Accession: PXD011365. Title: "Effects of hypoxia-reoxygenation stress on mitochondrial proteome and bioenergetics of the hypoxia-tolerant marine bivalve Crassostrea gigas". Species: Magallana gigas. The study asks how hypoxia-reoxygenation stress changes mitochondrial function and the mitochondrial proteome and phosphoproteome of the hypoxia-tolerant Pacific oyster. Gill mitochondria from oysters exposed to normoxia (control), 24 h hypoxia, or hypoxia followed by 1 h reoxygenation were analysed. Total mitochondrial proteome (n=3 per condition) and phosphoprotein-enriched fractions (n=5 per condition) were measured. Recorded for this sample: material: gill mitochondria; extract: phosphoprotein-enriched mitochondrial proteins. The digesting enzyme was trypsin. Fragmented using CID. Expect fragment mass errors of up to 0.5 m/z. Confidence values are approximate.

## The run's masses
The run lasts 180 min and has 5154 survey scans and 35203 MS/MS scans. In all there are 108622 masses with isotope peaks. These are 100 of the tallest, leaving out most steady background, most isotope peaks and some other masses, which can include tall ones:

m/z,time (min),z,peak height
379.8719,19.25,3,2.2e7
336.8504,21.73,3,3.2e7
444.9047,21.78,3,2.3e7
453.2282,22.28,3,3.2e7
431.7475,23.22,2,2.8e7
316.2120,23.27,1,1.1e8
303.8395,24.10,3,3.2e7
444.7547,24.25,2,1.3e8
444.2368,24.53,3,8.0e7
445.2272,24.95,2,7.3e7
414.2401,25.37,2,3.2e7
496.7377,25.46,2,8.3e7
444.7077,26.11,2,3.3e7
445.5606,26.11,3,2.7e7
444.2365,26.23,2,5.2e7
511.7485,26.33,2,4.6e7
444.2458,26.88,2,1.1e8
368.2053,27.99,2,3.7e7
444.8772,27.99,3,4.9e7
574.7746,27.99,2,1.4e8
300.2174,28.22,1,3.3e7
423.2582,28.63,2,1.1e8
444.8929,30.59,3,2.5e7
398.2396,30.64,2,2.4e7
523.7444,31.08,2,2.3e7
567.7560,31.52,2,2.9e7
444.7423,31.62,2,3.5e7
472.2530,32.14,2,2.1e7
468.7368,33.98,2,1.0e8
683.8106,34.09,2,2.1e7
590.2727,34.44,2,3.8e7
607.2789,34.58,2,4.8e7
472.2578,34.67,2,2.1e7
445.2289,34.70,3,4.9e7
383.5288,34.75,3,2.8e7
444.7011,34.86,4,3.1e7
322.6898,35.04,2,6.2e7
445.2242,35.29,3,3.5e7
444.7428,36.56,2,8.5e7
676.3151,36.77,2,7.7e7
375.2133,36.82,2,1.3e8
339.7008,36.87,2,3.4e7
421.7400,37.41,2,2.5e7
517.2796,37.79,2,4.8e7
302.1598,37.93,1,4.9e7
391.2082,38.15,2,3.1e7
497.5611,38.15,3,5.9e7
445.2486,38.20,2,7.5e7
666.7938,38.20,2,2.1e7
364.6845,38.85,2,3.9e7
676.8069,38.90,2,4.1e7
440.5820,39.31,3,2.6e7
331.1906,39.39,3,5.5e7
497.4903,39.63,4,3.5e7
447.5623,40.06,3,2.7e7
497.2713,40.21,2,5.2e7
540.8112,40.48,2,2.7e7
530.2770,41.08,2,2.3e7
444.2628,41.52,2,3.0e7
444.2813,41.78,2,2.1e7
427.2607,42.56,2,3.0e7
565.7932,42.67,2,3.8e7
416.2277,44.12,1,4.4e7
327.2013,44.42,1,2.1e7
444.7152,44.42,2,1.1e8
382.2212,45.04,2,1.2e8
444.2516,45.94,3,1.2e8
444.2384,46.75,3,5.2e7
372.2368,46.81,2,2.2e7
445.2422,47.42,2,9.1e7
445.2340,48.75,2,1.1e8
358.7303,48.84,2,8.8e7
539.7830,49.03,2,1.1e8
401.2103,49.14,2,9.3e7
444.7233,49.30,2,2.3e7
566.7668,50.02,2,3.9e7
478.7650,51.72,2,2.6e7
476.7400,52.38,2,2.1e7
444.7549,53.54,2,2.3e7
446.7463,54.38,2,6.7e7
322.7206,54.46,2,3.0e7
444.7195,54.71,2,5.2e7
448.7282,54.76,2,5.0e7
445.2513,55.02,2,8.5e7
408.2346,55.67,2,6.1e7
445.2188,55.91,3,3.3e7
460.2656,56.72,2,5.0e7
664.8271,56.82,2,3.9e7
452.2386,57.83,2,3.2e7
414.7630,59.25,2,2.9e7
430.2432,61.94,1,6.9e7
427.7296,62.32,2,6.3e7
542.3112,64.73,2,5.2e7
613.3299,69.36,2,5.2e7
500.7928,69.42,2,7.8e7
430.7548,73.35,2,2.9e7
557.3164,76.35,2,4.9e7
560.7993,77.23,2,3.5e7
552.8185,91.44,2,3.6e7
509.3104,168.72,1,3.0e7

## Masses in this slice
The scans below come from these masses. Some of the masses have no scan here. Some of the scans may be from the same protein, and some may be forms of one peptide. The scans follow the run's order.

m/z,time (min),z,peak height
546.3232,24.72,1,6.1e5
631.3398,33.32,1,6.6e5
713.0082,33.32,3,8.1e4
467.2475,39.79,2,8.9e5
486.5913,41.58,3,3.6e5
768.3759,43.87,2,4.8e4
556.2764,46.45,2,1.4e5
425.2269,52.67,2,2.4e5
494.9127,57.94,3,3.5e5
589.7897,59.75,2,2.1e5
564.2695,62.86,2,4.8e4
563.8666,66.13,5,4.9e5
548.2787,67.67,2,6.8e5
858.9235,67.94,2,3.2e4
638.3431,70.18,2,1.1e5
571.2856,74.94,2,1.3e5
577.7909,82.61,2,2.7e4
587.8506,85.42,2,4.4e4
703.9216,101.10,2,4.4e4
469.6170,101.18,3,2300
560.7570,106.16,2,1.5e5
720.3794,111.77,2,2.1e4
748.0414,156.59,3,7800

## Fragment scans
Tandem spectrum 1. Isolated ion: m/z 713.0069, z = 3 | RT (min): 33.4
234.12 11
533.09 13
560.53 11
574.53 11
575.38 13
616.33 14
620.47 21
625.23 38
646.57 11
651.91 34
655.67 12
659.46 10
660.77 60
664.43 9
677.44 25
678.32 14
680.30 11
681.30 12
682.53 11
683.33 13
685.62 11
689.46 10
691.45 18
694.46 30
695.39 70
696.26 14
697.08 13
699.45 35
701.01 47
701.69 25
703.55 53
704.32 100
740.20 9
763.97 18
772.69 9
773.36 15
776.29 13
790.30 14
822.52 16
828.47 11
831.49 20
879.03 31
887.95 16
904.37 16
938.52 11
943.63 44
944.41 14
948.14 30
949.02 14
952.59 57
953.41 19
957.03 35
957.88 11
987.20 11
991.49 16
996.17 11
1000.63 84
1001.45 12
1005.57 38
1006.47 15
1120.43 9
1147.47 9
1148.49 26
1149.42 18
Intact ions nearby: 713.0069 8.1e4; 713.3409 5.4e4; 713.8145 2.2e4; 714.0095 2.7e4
Potential peptides:
* HSQEEENRPEQPTVLESK, probability 0.99
Source protein: Arylsulfatase B (CGI_10027840, K1RFP8, Magallana gigas)
Peaks accounted for:
- 234.12: y2 +SK
- 575.38: y5 +VLE
- 773.36: y7 +PT
- 699.45: y12++
- 763.97: y13++ +E
- 828.47: y14++ +E
- 957.03: y16++ +QE
- 1000.63: y17++ +S
- 740.20: b6
- 831.49: b14++
- 887.95: b15++ +L
- 952.59: b16++ +E
- 996.17: b17++ +S
- 659.46: y6-NH3
- 822.52: b14-H2O++
- 879.03: b15-H2O++
- 943.63: b16-H2O++

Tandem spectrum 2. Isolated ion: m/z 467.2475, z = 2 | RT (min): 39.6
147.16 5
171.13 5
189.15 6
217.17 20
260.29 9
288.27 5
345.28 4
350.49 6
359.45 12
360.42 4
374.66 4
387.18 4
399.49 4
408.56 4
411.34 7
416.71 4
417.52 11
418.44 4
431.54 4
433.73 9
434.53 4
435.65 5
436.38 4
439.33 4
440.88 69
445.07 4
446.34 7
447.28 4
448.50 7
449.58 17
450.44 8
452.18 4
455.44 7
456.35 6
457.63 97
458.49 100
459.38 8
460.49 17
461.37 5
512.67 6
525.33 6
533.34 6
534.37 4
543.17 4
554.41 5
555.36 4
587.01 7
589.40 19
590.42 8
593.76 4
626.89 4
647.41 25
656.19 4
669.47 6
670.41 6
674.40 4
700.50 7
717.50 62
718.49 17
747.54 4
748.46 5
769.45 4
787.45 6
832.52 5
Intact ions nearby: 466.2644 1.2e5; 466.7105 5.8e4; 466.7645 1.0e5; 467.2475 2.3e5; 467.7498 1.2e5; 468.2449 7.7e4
Potential peptides:
* TDQESLLK, probability 0.99
Source protein: Coiled-coil domain-containing protein 51 (A0A8W8LXY5, Magallana gigas)
Peaks accounted for:
- 147.16: y1 +K
- 260.29: y2 +L
- 460.49: y4 +SL
- 589.40: y5 +E
- 717.50: y6 +Q
- 359.45: y6++
- 832.52: y7 +D
- 217.17: b2 +TD
- 345.28: b3 +Q
- 674.40: b6 +ESL
- 787.45: b7 +L
- 700.50: y6-NH3
- 769.45: b7-H2O
- 189.15: a2
- 533.34: a5
- 458.49: precursor-H2O++
- 461.37: y4 isotope
- 590.42: y5 isotope
- 718.49: y6 isotope

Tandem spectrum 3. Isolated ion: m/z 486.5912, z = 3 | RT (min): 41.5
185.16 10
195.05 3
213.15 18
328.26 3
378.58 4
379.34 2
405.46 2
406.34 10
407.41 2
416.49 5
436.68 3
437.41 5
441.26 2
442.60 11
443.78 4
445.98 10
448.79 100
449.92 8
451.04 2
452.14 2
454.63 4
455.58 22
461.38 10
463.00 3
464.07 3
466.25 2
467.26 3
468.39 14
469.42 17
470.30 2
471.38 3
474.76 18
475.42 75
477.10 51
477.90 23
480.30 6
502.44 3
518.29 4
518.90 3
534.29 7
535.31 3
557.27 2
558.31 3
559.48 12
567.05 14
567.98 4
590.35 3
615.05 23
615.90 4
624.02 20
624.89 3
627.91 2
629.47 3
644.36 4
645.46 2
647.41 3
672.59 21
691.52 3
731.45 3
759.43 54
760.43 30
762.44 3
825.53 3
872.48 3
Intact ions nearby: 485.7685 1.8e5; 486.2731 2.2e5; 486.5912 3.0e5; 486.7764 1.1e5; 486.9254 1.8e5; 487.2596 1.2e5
Potential peptides:
* NPENLKDLQSTAK, probability 0.99
Source protein: Coiled-coil domain-containing protein 51 (A0A8W8LXY5, Magallana gigas)
Peaks accounted for:
- 406.34: y4
- 534.29: y5 +Q
- 762.44: y7 +DL
- 445.98: y8++ +K
- 502.44: y9++ +L
- 559.48: y10++ +N
- 624.02: y11++ +E
- 672.59: y12++ +P
- 448.79: y12+++
- 463.00: b8++
- 615.05: y11-H2O++
- 407.41: y4 isotope
- 535.31: y5 isotope

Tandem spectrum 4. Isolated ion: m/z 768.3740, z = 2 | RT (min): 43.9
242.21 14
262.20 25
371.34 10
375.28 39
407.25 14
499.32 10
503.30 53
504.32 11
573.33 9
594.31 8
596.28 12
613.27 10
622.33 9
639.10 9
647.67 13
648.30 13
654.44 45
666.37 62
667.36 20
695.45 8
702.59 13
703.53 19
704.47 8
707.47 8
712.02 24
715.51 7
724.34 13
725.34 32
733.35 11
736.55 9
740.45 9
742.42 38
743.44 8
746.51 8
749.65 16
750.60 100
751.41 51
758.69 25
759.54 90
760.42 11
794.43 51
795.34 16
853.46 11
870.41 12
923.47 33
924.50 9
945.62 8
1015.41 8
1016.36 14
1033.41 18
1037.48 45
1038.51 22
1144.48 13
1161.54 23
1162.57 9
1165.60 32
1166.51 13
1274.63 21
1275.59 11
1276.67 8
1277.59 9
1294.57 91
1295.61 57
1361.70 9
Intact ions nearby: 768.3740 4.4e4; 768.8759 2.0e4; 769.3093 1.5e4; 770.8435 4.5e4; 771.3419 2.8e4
Potential peptides:
* IQEQNEQYQLSR, probability 0.99
Source protein: Golgin subfamily A member 1 (A0A8W8KV02, Magallana gigas)
Peaks accounted for:
- 262.20: y2 +SR
- 375.28: y3 +L
- 503.30: y4 +Q
- 666.37: y5 +Y
- 794.43: y6 +Q
- 923.47: y7 +E
- 1037.48: y8 +N
- 1165.60: y9 +Q
- 1294.57: y10 +E
- 712.02: y11++ +Q
- 242.21: b2 +IQ
- 371.34: b3 +E
- 499.32: b4 +Q
- 613.27: b5 +N
- 742.42: b6 +E
- 870.41: b7 +Q
- 1033.41: b8 +Y
- 1161.54: b9 +Q
- 1274.63: b10 +L
- 1361.70: b11 +S
- 1277.59: y10-NH3
- 596.28: b5-NH3
- 724.34: b6-H2O
- 725.34: b6-NH3
- 853.46: b7-NH3
- 1015.41: b8-H2O
- 1016.36: b8-NH3
- 1144.48: b9-NH3
- 648.30: y5-H2O or y10++
- 759.54: precursor-H2O++
- 504.32: y4 isotope
- 667.36: y5 isotope
- 743.44: b6 isotope
- 795.34: y6 isotope
- 924.50: y7 isotope
- 1038.51: y8 isotope
- 1162.57: b9 isotope
- 1166.51: y9 isotope
- 1275.59: b10 isotope
- 1295.61: y10 isotope

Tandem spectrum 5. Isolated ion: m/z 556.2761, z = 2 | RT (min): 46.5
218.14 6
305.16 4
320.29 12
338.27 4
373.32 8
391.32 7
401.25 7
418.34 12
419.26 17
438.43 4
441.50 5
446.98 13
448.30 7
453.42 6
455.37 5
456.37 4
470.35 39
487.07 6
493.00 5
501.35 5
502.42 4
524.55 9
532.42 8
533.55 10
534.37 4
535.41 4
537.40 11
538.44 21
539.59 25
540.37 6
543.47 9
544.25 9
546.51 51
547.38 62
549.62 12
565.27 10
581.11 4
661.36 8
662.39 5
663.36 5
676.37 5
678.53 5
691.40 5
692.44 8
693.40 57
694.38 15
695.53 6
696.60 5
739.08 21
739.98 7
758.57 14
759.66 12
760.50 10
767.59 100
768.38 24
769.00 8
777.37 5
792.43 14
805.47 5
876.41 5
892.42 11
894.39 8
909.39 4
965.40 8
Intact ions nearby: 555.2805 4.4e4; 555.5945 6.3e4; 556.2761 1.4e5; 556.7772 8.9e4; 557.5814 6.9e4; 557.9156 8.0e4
Potential peptides:
* GDFVQM[Oxidation]TVAK, probability 0.99
Source protein: Uncharacterized protein (A0A8W8LF34, Magallana gigas)
Peaks accounted for:
- 218.14: y2 +AK
- 418.34: y4 +TV
- 565.27: y5 +M[Oxidation]
- 693.40: y6 +Q
- 792.43: y7 +V
- 470.35: y8++ +F
- 320.29: b3 +GDF
- 419.26: b4 +V
- 694.38: b6 +QM[Oxidation]
- 894.39: b8 +TV
- 965.40: b9 +A
- 777.37: b7-H2O
- 876.41: b8-H2O
- 391.32: a4
- 547.38: precursor-H2O++
- 695.53: b6 isotope

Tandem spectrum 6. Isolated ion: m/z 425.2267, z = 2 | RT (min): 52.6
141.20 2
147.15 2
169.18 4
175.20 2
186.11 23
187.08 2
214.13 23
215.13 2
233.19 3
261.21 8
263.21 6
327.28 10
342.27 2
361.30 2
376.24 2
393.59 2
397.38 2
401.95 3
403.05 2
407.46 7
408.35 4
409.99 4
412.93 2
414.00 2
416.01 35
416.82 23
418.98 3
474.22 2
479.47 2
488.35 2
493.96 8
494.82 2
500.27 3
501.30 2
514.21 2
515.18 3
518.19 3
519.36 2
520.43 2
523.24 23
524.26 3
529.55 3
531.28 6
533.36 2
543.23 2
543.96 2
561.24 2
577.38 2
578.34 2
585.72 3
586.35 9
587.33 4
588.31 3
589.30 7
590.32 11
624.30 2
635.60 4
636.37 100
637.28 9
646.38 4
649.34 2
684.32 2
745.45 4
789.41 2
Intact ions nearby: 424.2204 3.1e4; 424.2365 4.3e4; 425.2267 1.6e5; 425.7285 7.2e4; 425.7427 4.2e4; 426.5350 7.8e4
Potential peptides:
* NVLFDNK, probability 0.95
Source protein: DUF5580 domain-containing protein (CGI_10010851, K1P5A8, Magallana gigas)
Peaks accounted for:
- 147.15: y1 +K
- 261.21: y2 +N
- 376.24: y3 +D
- 523.24: y4 +F
- 636.37: y5 +L
- 214.13: b2 +NV
- 327.28: b3 +L
- 589.30: b5 +FD
- 186.11: a2
- 416.01: precursor-H2O++
- 524.26: y4 isotope
- 637.28: y5 isotope

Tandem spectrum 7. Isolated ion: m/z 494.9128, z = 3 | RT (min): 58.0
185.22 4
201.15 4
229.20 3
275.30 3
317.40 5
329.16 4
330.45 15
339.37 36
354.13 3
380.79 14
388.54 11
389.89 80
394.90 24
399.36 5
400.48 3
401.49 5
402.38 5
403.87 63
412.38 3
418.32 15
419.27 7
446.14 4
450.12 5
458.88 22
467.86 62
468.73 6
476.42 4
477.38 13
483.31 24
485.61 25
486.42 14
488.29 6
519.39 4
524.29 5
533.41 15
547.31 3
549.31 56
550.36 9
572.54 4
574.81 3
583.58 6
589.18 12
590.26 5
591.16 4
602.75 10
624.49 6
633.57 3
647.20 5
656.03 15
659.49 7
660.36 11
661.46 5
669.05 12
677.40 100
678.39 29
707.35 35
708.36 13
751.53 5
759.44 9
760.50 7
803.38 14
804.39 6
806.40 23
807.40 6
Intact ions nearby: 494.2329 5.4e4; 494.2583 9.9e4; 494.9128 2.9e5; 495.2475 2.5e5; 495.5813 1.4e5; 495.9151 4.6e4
Potential peptides:
* GDSKGDFVQMTVAK, probability 0.99
Source protein: Uncharacterized protein (A0A8W8LF34, Magallana gigas)
Peaks accounted for:
- 317.40: y3 +VAK
- 418.32: y4 +T
- 549.31: y5 +M
- 677.40: y6 +Q
- 339.37: y6++
- 656.03: y12++
- 707.35: b7
- 806.40: b8 +V
- 403.87: b8++
- 467.86: b9++ +Q
- 533.41: b10++ +M
- 669.05: b13++ +TVA
- 201.15: y2-NH3
- 759.44: y7-NH3
- 394.90: b8-H2O++
- 458.88: b9-H2O++
- 550.36: y5 isotope
- 678.39: y6 isotope
- 708.36: b7 isotope
- 807.40: b8 isotope

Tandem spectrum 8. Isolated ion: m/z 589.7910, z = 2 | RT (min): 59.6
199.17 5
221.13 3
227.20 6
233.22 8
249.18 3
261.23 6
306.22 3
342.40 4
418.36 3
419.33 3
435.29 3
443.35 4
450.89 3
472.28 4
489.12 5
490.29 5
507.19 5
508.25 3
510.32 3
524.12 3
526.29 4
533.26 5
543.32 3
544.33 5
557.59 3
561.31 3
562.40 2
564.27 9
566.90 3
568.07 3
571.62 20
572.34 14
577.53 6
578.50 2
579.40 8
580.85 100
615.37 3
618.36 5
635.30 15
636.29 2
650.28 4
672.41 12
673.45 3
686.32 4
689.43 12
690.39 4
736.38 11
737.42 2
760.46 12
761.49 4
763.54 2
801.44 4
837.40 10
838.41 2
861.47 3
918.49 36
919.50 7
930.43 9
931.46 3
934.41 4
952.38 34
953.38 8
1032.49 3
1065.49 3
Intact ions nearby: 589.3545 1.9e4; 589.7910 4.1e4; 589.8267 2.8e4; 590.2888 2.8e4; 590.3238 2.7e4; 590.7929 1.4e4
Potential peptides:
* LLDTTAEEMR, probability 0.99
Source protein: DUF5580 domain-containing protein (CGI_10010851, K1P5A8, Magallana gigas)
Peaks accounted for:
- 306.22: y2 +MR
- 435.29: y3 +E
- 564.27: y4 +E
- 635.30: y5 +A
- 736.38: y6 +T
- 837.40: y7 +T
- 952.38: y8 +D
- 1065.49: y9 +L
- 533.26: y9++
- 227.20: b2 +LL
- 443.35: b4 +DT
- 544.33: b5 +T
- 615.37: b6 +A
- 618.36: y5-NH3
- 934.41: y8-H2O
- 526.29: b5-H2O
- 199.17: a2
- 580.85: precursor-H2O++
- 636.29: y5 isotope
- 737.42: y6 isotope
- 838.41: y7 isotope
- 953.38: y8 isotope

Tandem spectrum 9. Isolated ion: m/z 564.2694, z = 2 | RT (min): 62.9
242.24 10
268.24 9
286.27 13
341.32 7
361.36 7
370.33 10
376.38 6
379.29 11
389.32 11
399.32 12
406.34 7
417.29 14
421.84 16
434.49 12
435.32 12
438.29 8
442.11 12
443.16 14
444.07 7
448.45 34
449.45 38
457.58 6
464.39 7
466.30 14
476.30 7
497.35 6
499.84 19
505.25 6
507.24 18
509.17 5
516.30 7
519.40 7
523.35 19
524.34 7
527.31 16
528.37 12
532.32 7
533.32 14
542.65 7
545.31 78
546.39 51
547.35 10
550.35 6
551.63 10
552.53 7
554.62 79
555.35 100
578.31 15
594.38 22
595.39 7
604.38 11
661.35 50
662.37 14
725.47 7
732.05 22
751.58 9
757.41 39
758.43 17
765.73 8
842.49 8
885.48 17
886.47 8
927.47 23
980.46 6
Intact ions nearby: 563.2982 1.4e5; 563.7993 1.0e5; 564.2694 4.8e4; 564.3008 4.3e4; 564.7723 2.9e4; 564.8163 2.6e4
Potential peptides:
* SLSDFATSSGR, probability 0.90
Source protein: Heat shock 70 kDa protein 12B (A0A8W8L8H8, Magallana gigas)
Peaks accounted for:
- 406.34: y4
- 507.24: y5 +T
- 578.31: y6 +A
- 725.47: y7 +F
- 927.47: y9 +SD
- 464.39: y9++
- 550.35: b5
- 532.32: b5-H2O
- 555.35: precursor-H2O++

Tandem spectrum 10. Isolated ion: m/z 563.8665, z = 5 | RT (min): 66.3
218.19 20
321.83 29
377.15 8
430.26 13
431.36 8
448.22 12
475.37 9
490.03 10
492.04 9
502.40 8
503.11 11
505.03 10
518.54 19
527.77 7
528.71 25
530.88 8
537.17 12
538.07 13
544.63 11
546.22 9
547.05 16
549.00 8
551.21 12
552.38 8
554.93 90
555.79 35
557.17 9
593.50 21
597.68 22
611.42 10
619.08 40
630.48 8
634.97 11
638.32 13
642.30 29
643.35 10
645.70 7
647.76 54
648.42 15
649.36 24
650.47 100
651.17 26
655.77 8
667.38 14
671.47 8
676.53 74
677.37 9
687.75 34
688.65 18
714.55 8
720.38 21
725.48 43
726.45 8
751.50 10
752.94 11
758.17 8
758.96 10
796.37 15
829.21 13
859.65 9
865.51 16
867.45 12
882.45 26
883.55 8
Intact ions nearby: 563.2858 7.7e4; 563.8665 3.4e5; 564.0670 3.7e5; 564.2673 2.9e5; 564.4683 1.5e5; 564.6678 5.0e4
Potential peptides: no reliable match

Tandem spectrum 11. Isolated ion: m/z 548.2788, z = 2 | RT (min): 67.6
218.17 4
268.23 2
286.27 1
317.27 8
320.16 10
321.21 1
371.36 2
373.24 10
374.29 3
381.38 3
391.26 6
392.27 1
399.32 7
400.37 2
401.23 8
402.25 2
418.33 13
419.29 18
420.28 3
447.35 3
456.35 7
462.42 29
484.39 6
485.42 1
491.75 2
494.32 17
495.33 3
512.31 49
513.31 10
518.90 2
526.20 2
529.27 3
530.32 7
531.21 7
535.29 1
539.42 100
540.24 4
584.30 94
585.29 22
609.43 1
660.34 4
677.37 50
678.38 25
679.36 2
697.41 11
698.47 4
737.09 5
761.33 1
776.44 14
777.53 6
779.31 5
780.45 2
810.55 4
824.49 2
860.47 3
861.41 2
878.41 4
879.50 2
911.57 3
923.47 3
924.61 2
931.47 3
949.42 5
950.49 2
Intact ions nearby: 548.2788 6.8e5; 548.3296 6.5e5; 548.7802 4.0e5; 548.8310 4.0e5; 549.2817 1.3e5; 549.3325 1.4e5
Relative to scan 5, this peptide measures about 15.99 Da lighter. Shared peaks include that scan's b3, b4, y2 and y4. Shifted by that mass: that scan's b6 to 678.38, b8 to 878.41, b9 to 949.42, y6 to 677.37, y7 to 776.44.
Potential peptides:
* GDFVQMTVAK, probability 0.99
Source protein: Uncharacterized protein (A0A8W8LF34, Magallana gigas)
Peaks accounted for:
- 218.17: y2 +AK
- 317.27: y3 +V
- 418.33: y4 +T
- 677.37: y6 +QM
- 776.44: y7 +V
- 923.47: y8 +F
- 462.42: y8++
- 320.16: b3 +GDF
- 419.29: b4 +V
- 678.38: b6 +QM
- 779.31: b7 +T
- 878.41: b8 +V
- 949.42: b9 +A
- 401.23: b4-H2O
- 529.27: b5-H2O
- 530.32: b5-NH3
- 860.47: b8-H2O
- 931.47: b9-H2O
- 391.26: a4
- 539.42: precursor-H2O++
- 402.25: b4-H2O isotope
- 420.28: b4 isotope
- 679.36: b6 isotope
- 777.53: y7 isotope
- 780.45: b7 isotope
- 879.50: b8 isotope
- 924.61: y8 isotope
- 950.49: b9 isotope

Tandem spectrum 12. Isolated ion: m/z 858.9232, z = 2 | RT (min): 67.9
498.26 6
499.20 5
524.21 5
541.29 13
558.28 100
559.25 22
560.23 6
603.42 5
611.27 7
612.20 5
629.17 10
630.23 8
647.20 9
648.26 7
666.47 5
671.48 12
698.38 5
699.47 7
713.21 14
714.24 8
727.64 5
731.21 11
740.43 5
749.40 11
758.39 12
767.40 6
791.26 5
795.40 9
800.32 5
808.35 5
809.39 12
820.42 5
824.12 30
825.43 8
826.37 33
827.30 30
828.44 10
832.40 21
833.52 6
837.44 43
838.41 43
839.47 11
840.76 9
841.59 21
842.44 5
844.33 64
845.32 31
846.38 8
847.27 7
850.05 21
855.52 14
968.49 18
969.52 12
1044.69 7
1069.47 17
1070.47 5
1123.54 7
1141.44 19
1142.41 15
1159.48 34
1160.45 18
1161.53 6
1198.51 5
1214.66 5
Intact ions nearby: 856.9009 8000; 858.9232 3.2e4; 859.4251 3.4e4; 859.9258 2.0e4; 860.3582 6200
Potential peptides:
* SQSSEETLPSLPQSAR, probability 0.90
Source protein: Pyruvate dehydrogenase phosphatase regulatory subunit, mitochondrial (A0A8W8K5Y5, Magallana gigas)
Peaks accounted for:
- 558.28: y5
- 671.48: y6 +L
- 758.39: y7 +S
- 855.52: y8 +P
- 968.49: y9 +L
- 1069.47: y10 +T
- 648.26: b6
- 749.40: b7 +T
- 1159.48: b11
- 541.29: y5-NH3
- 740.43: y7-H2O
- 838.41: y8-NH3
- 731.21: b7-H2O
- 844.33: b8-H2O
- 1141.44: b11-H2O
- 850.05: precursor-H2O++
- 559.25: y5 isotope
- 839.47: y8-NH3 isotope
- 845.32: b8-H2O isotope
- 969.52: y9 isotope
- 1070.47: y10 isotope
- 1142.41: b11-H2O isotope
- 1160.45: b11 isotope

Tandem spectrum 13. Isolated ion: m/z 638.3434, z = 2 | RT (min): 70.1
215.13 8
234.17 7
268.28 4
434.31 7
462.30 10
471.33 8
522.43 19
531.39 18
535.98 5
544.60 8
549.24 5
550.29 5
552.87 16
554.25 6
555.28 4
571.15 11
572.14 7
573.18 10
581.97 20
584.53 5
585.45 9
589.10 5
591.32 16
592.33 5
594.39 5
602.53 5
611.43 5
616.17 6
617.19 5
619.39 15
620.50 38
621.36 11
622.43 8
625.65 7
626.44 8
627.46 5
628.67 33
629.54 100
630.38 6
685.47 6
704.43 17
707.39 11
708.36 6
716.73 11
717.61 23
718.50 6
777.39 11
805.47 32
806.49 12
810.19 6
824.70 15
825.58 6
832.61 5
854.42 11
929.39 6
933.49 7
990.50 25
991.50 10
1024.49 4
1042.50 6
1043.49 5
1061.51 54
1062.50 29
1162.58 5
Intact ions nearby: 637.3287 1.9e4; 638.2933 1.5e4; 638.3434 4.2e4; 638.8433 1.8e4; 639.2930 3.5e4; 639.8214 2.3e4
Potential peptides:
* ITAGQTLEDISK, probability 0.99
Source protein: Nucleoside phosphorylase domain-containing protein (A0A8W8N7A1, Magallana gigas)
Peaks accounted for:
- 234.17: y2 +SK
- 462.30: y4 +DI
- 591.32: y5 +E
- 704.43: y6 +L
- 805.47: y7 +T
- 933.49: y8 +Q
- 990.50: y9 +G
- 1061.51: y10 +A
- 531.39: y10++
- 1162.58: y11 +T
- 581.97: y11++
- 215.13: b2 +IT
- 471.33: b5 +AGQ
- 685.47: b7 +TL
- 929.39: b9 +ED
- 1042.50: b10 +I
- 522.43: y10-H2O++
- 268.28: b3-H2O
- 554.25: b6-H2O
- 1024.49: b10-H2O
- 629.54: precursor-H2O++
- 592.33: y5 isotope
- 806.49: y7 isotope
- 991.50: y9 isotope
- 1062.50: y10 isotope

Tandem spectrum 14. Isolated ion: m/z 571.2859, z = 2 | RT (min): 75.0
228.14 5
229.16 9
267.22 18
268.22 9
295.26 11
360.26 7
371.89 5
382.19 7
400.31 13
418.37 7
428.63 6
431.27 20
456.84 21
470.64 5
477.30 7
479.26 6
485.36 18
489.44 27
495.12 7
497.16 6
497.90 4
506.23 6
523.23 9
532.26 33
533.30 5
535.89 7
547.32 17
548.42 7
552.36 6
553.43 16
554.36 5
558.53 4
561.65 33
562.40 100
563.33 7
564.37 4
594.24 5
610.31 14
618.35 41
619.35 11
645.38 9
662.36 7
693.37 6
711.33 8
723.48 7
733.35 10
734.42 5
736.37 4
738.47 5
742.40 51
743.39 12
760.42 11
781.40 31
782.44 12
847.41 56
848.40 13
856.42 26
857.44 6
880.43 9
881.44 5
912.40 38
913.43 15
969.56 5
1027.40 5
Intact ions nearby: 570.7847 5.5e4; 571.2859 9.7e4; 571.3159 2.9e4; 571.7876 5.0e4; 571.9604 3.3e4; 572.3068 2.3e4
Potential peptides:
* FFSDITGAQR, probability 0.99
Source protein: Coiled-coil domain-containing protein 51 (A0A8W8LXY5, Magallana gigas)
Peaks accounted for:
- 431.27: y4
- 532.26: y5 +T
- 645.38: y6 +I
- 760.42: y7 +D
- 847.41: y8 +S
- 497.90: y9++ +F
- 295.26: b2 +FF
- 382.19: b3 +S
- 497.16: b4 +D
- 610.31: b5 +I
- 711.33: b6 +T
- 479.26: b4-H2O
- 693.37: b6-H2O
- 267.22: a2
- 562.40: precursor-H2O++
- 533.30: y5 isotope
- 848.40: y8 isotope

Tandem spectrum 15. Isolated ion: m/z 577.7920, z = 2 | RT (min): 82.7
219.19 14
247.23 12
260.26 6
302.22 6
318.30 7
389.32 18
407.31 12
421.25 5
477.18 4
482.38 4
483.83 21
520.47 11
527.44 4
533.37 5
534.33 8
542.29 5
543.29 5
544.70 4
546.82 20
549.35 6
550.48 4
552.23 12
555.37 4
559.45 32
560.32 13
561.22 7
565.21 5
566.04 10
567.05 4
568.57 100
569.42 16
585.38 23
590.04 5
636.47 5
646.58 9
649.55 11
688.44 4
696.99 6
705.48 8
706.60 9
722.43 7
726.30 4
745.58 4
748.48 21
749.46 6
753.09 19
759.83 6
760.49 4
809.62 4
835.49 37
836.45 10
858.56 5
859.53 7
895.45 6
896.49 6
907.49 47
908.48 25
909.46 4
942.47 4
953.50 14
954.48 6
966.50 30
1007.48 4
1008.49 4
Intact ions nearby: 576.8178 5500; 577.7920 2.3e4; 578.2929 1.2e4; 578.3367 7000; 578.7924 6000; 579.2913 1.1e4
Potential peptides:
* TSMSYPLDLK, probability 0.99
Source protein: ER membrane protein complex subunit 7 beta-sandwich domain-containing protein (A0A8W8LBE1, Magallana gigas)
Peaks accounted for:
- 260.26: y2 +LK
- 585.38: y5 +PLD
- 748.48: y6 +Y
- 835.49: y7 +S
- 966.50: y8 +M
- 483.83: y8++
- 527.44: y9++ +S
- 407.31: b4
- 895.45: b8
- 1008.49: b9 +L
- 302.22: b3-H2O
- 389.32: b4-H2O
- 552.23: b5-H2O
- 542.29: a5
- 568.57: precursor-H2O++
- 749.46: y6 isotope
- 836.45: y7 isotope

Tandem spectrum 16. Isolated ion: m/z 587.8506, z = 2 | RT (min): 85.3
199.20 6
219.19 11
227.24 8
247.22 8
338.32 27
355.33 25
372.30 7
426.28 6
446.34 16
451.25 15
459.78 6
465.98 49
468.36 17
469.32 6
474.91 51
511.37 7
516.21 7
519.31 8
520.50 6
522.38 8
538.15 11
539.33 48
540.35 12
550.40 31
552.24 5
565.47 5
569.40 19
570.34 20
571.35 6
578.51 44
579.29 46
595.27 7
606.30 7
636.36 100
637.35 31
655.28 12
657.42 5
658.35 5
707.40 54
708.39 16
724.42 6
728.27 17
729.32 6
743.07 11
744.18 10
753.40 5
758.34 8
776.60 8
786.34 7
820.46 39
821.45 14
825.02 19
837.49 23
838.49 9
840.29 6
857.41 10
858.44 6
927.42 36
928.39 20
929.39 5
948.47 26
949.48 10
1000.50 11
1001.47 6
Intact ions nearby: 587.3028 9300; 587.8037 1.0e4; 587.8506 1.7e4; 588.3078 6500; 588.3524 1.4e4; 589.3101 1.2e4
Potential peptides:
* LIQLAGQLYR, probability 0.99
Source protein: DUF5580 domain-containing protein (CGI_10010851, K1P5A8, Magallana gigas)
Peaks accounted for:
- 636.36: y5
- 707.40: y6 +A
- 820.46: y7 +L
- 948.47: y8 +Q
- 474.91: y8++
- 227.24: b2 +LI
- 355.33: b3 +Q
- 468.36: b4 +L
- 539.33: b5 +A
- 724.42: b7 +GQ
- 837.49: b8 +L
- 1000.50: b9 +Y
- 522.38: b5-NH3
- 199.20: a2
- 511.37: a5
- 338.32: y2 or b3-NH3
- 451.25: y3 or b4-NH3
- 469.32: b4 isotope
- 540.35: b5 isotope
- 637.35: y5 isotope
- 708.39: y6 isotope
- 821.45: y7 isotope
- 838.49: b8 isotope
- 949.48: y8 isotope
- 1001.47: b9 isotope

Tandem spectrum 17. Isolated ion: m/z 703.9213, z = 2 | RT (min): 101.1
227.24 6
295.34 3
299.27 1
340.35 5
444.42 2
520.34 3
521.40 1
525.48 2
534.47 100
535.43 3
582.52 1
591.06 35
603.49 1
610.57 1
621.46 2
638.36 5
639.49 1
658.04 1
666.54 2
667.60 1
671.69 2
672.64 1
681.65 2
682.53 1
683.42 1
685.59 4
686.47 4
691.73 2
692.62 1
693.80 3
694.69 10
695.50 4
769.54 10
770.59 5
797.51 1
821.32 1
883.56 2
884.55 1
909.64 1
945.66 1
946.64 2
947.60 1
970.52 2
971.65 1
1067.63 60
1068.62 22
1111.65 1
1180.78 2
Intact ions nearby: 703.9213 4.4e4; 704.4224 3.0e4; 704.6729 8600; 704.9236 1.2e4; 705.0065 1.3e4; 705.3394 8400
Potential peptides:
* LLIPSNPEVGVLR, probability 0.99
Source protein: Cilia- and flagella-associated protein 206 (CGI_10027229, K1QHP8, Magallana gigas)
Peaks accounted for:
- 444.42: y4
- 769.54: y7 +PEV
- 883.56: y8 +N
- 1067.63: y10 +PS
- 534.47: y10++
- 591.06: y11++ +I
- 227.24: b2 +LL
- 340.35: b3 +I
- 638.36: b6 +PSN
- 946.64: b9-NH3
- 694.69: precursor-H2O++
- 639.49: b6 isotope
- 770.59: y7 isotope
- 884.55: y8 isotope
- 947.60: b9-NH3 isotope
- 1068.62: y10 isotope

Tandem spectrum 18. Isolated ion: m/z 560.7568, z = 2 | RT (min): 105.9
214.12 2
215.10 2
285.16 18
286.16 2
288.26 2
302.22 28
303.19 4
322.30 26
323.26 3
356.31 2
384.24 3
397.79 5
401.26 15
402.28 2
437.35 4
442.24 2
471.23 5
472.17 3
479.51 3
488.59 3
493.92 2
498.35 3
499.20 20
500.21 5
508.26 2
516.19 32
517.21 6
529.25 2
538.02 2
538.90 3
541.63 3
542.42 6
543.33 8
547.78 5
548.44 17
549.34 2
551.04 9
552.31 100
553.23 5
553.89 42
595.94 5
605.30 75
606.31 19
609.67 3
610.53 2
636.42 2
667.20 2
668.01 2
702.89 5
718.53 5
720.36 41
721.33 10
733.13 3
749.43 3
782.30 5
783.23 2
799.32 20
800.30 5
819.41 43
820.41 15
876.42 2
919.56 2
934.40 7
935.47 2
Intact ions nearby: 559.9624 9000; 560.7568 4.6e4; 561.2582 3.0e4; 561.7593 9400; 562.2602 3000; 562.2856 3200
Potential peptides:
* WDVDPADFR, probability 0.99
Source protein: Uncharacterized protein (A0A8W8LF34, Magallana gigas)
Peaks accounted for:
- 322.30: y2 +FR
- 437.35: y3 +D
- 508.26: y4 +A
- 605.30: y5 +P
- 720.36: y6 +D
- 819.41: y7 +V
- 934.40: y8 +D
- 302.22: b2 +WD
- 401.26: b3 +V
- 516.19: b4 +D
- 799.32: b7 +PAD
- 499.20: b4-NH3
- 402.28: b3 isotope
- 500.21: b4-NH3 isotope
- 517.21: b4 isotope
- 606.31: y5 isotope
- 721.33: y6 isotope
- 800.30: b7 isotope
- 820.41: y7 isotope
- 935.47: y8 isotope

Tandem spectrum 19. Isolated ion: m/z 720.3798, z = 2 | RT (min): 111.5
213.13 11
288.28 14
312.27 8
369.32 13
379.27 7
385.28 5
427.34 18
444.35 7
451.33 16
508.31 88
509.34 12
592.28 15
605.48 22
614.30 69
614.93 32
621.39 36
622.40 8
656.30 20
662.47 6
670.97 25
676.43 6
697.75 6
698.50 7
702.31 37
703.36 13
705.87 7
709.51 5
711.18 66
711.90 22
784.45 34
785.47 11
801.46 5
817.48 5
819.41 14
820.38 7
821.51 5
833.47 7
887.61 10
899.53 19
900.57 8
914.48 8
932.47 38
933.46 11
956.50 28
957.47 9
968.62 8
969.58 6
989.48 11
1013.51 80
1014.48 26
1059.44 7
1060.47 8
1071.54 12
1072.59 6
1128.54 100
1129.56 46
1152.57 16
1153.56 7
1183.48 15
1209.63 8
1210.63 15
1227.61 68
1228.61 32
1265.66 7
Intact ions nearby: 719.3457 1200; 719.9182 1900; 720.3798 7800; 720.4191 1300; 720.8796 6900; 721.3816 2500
Potential peptides:
* VLVDGGDYIGYLR, probability 0.99
Source protein: ER membrane protein complex subunit 7 beta-sandwich domain-containing protein (A0A8W8LBE1, Magallana gigas)
Peaks accounted for:
- 288.28: y2 +LR
- 451.33: y3 +Y
- 508.31: y4 +G
- 621.39: y5 +I
- 784.45: y6 +Y
- 899.53: y7 +D
- 956.50: y8 +G
- 1013.51: y9 +G
- 1128.54: y10 +D
- 1227.61: y11 +V
- 614.30: y11++
- 670.97: y12++ +L
- 213.13: b2 +VL
- 312.27: b3 +V
- 427.34: b4 +D
- 656.30: b7 +GGD
- 819.41: b8 +Y
- 932.47: b9 +I
- 989.48: b10 +G
- 1152.57: b11 +Y
- 1265.66: b12 +L
- 1209.63: y11-H2O
- 1210.63: y11-NH3
- 605.48: y11-H2O++
- 801.46: b8-H2O
- 914.48: b9-H2O
- 711.18: precursor-H2O++
- 509.34: y4 isotope
- 622.40: y5 isotope
- 785.47: y6 isotope
- 820.38: b8 isotope
- 900.57: y7 isotope
- 933.46: b9 isotope
- 957.47: y8 isotope
- 1014.48: y9 isotope
- 1129.56: y10 isotope
- 1153.56: b11 isotope
- 1228.61: y11 isotope

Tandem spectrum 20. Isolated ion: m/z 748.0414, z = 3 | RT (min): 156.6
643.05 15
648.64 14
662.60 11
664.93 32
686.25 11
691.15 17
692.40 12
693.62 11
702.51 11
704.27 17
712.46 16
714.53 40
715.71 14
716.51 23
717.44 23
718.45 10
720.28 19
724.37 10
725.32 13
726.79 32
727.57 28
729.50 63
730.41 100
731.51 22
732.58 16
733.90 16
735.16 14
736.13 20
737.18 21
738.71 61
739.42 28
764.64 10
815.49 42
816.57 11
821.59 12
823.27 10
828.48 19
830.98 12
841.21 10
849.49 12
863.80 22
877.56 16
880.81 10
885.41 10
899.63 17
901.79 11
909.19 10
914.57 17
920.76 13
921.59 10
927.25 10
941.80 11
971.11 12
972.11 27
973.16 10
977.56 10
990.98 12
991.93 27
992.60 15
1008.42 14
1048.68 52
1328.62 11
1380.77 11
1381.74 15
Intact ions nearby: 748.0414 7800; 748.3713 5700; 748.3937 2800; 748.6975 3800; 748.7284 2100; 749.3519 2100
Potential peptides:
* IIGSESDFFSNMVVEAANAIK, probability 0.90
Source protein: T-complex protein 1 subunit alpha (A0A8W8LAX1, Magallana gigas)
Peaks accounted for:
- 716.51: y7
- 815.49: y8 +V
- 914.57: y9 +V
- 1008.42: y19++
- 702.51: b7
- 849.49: b8 +F
- 1328.62: b12
- 664.93: b12++
- 714.53: b13++ +V
- 899.63: b17++
- 991.93: b19++ +NA
- 1048.68: b20++ +I
- 828.48: y15++ or b15++
- 816.57: y8 isotope

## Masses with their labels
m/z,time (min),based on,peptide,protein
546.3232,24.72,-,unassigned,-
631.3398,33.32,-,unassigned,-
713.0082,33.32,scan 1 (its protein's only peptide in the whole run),HSQEEENRPEQPTVLESK,Arylsulfatase B (K1RFP8) (rests on one peptide)
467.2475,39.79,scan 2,TDQESLLK,Coiled-coil domain-containing protein 51 (A0A8W8LXY5)
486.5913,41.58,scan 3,NPENLKDLQSTAK,Coiled-coil domain-containing protein 51 (A0A8W8LXY5)
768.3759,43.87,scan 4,IQEQNEQYQLSR,Golgin subfamily A member 1 (A0A8W8KV02)
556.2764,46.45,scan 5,GDFVQM[Oxidation]TVAK,Uncharacterized protein (A0A8W8LF34)
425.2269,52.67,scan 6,NVLFDNK,DUF5580 domain-containing protein (K1P5A8)
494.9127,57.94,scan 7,GDSKGDFVQMTVAK,Uncharacterized protein (A0A8W8LF34)
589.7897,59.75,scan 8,LLDTTAEEMR,DUF5580 domain-containing protein (K1P5A8)
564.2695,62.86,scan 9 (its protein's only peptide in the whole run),SLSDFATSSGR,Heat shock 70 kDa protein 12B (A0A8W8L8H8) (rests on one peptide)
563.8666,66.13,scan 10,unassigned,-
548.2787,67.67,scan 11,GDFVQMTVAK,Uncharacterized protein (A0A8W8LF34)
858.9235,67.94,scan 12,SQSSEETLPSLPQSAR,"Pyruvate dehydrogenase phosphatase regulatory subunit, mitochondrial (A0A8W8K5Y5)"
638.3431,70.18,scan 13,ITAGQTLEDISK,Nucleoside phosphorylase domain-containing protein (A0A8W8N7A1)
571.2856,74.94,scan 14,FFSDITGAQR,Coiled-coil domain-containing protein 51 (A0A8W8LXY5)
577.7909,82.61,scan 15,TSMSYPLDLK,ER membrane protein complex subunit 7 beta-sandwich domain-containing protein (A0A8W8LBE1)
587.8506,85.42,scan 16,LIQLAGQLYR,DUF5580 domain-containing protein (K1P5A8)
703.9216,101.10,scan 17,LLIPSNPEVGVLR,Cilia- and flagella-associated protein 206 (K1QHP8)
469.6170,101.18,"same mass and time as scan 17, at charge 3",LLIPSNPEVGVLR,Cilia- and flagella-associated protein 206 (K1QHP8)
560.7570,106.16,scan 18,WDVDPADFR,Uncharacterized protein (A0A8W8LF34)
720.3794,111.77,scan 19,VLVDGGDYIGYLR,ER membrane protein complex subunit 7 beta-sandwich domain-containing protein (A0A8W8LBE1)
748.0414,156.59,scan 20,IIGSESDFFSNMVVEAANAIK,T-complex protein 1 subunit alpha (A0A8W8LAX1)

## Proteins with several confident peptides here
- Scans 2, 3 and 14: 3 peptides of Coiled-coil domain-containing protein 51 (A0A8W8LXY5, Magallana gigas). These scans cover residues 230-252 and 268-275 of its 345 residues.
- Scans 5, 7, 11 and 18: 3 peptides of Uncharacterized protein (A0A8W8LF34, Magallana gigas). These scans cover residues 158-166 and 240-253 of its 259 residues.
- Scans 6, 8 and 16: 3 peptides of DUF5580 domain-containing protein (CGI_10010851, K1P5A8, Magallana gigas). These scans cover residues 248-257, 394-400 and 551-560 of its 664 residues.
- Scans 15 and 19: 2 peptides of ER membrane protein complex subunit 7 beta-sandwich domain-containing protein (A0A8W8LBE1, Magallana gigas). These scans cover residues 73-85 and 138-147 of its 239 residues.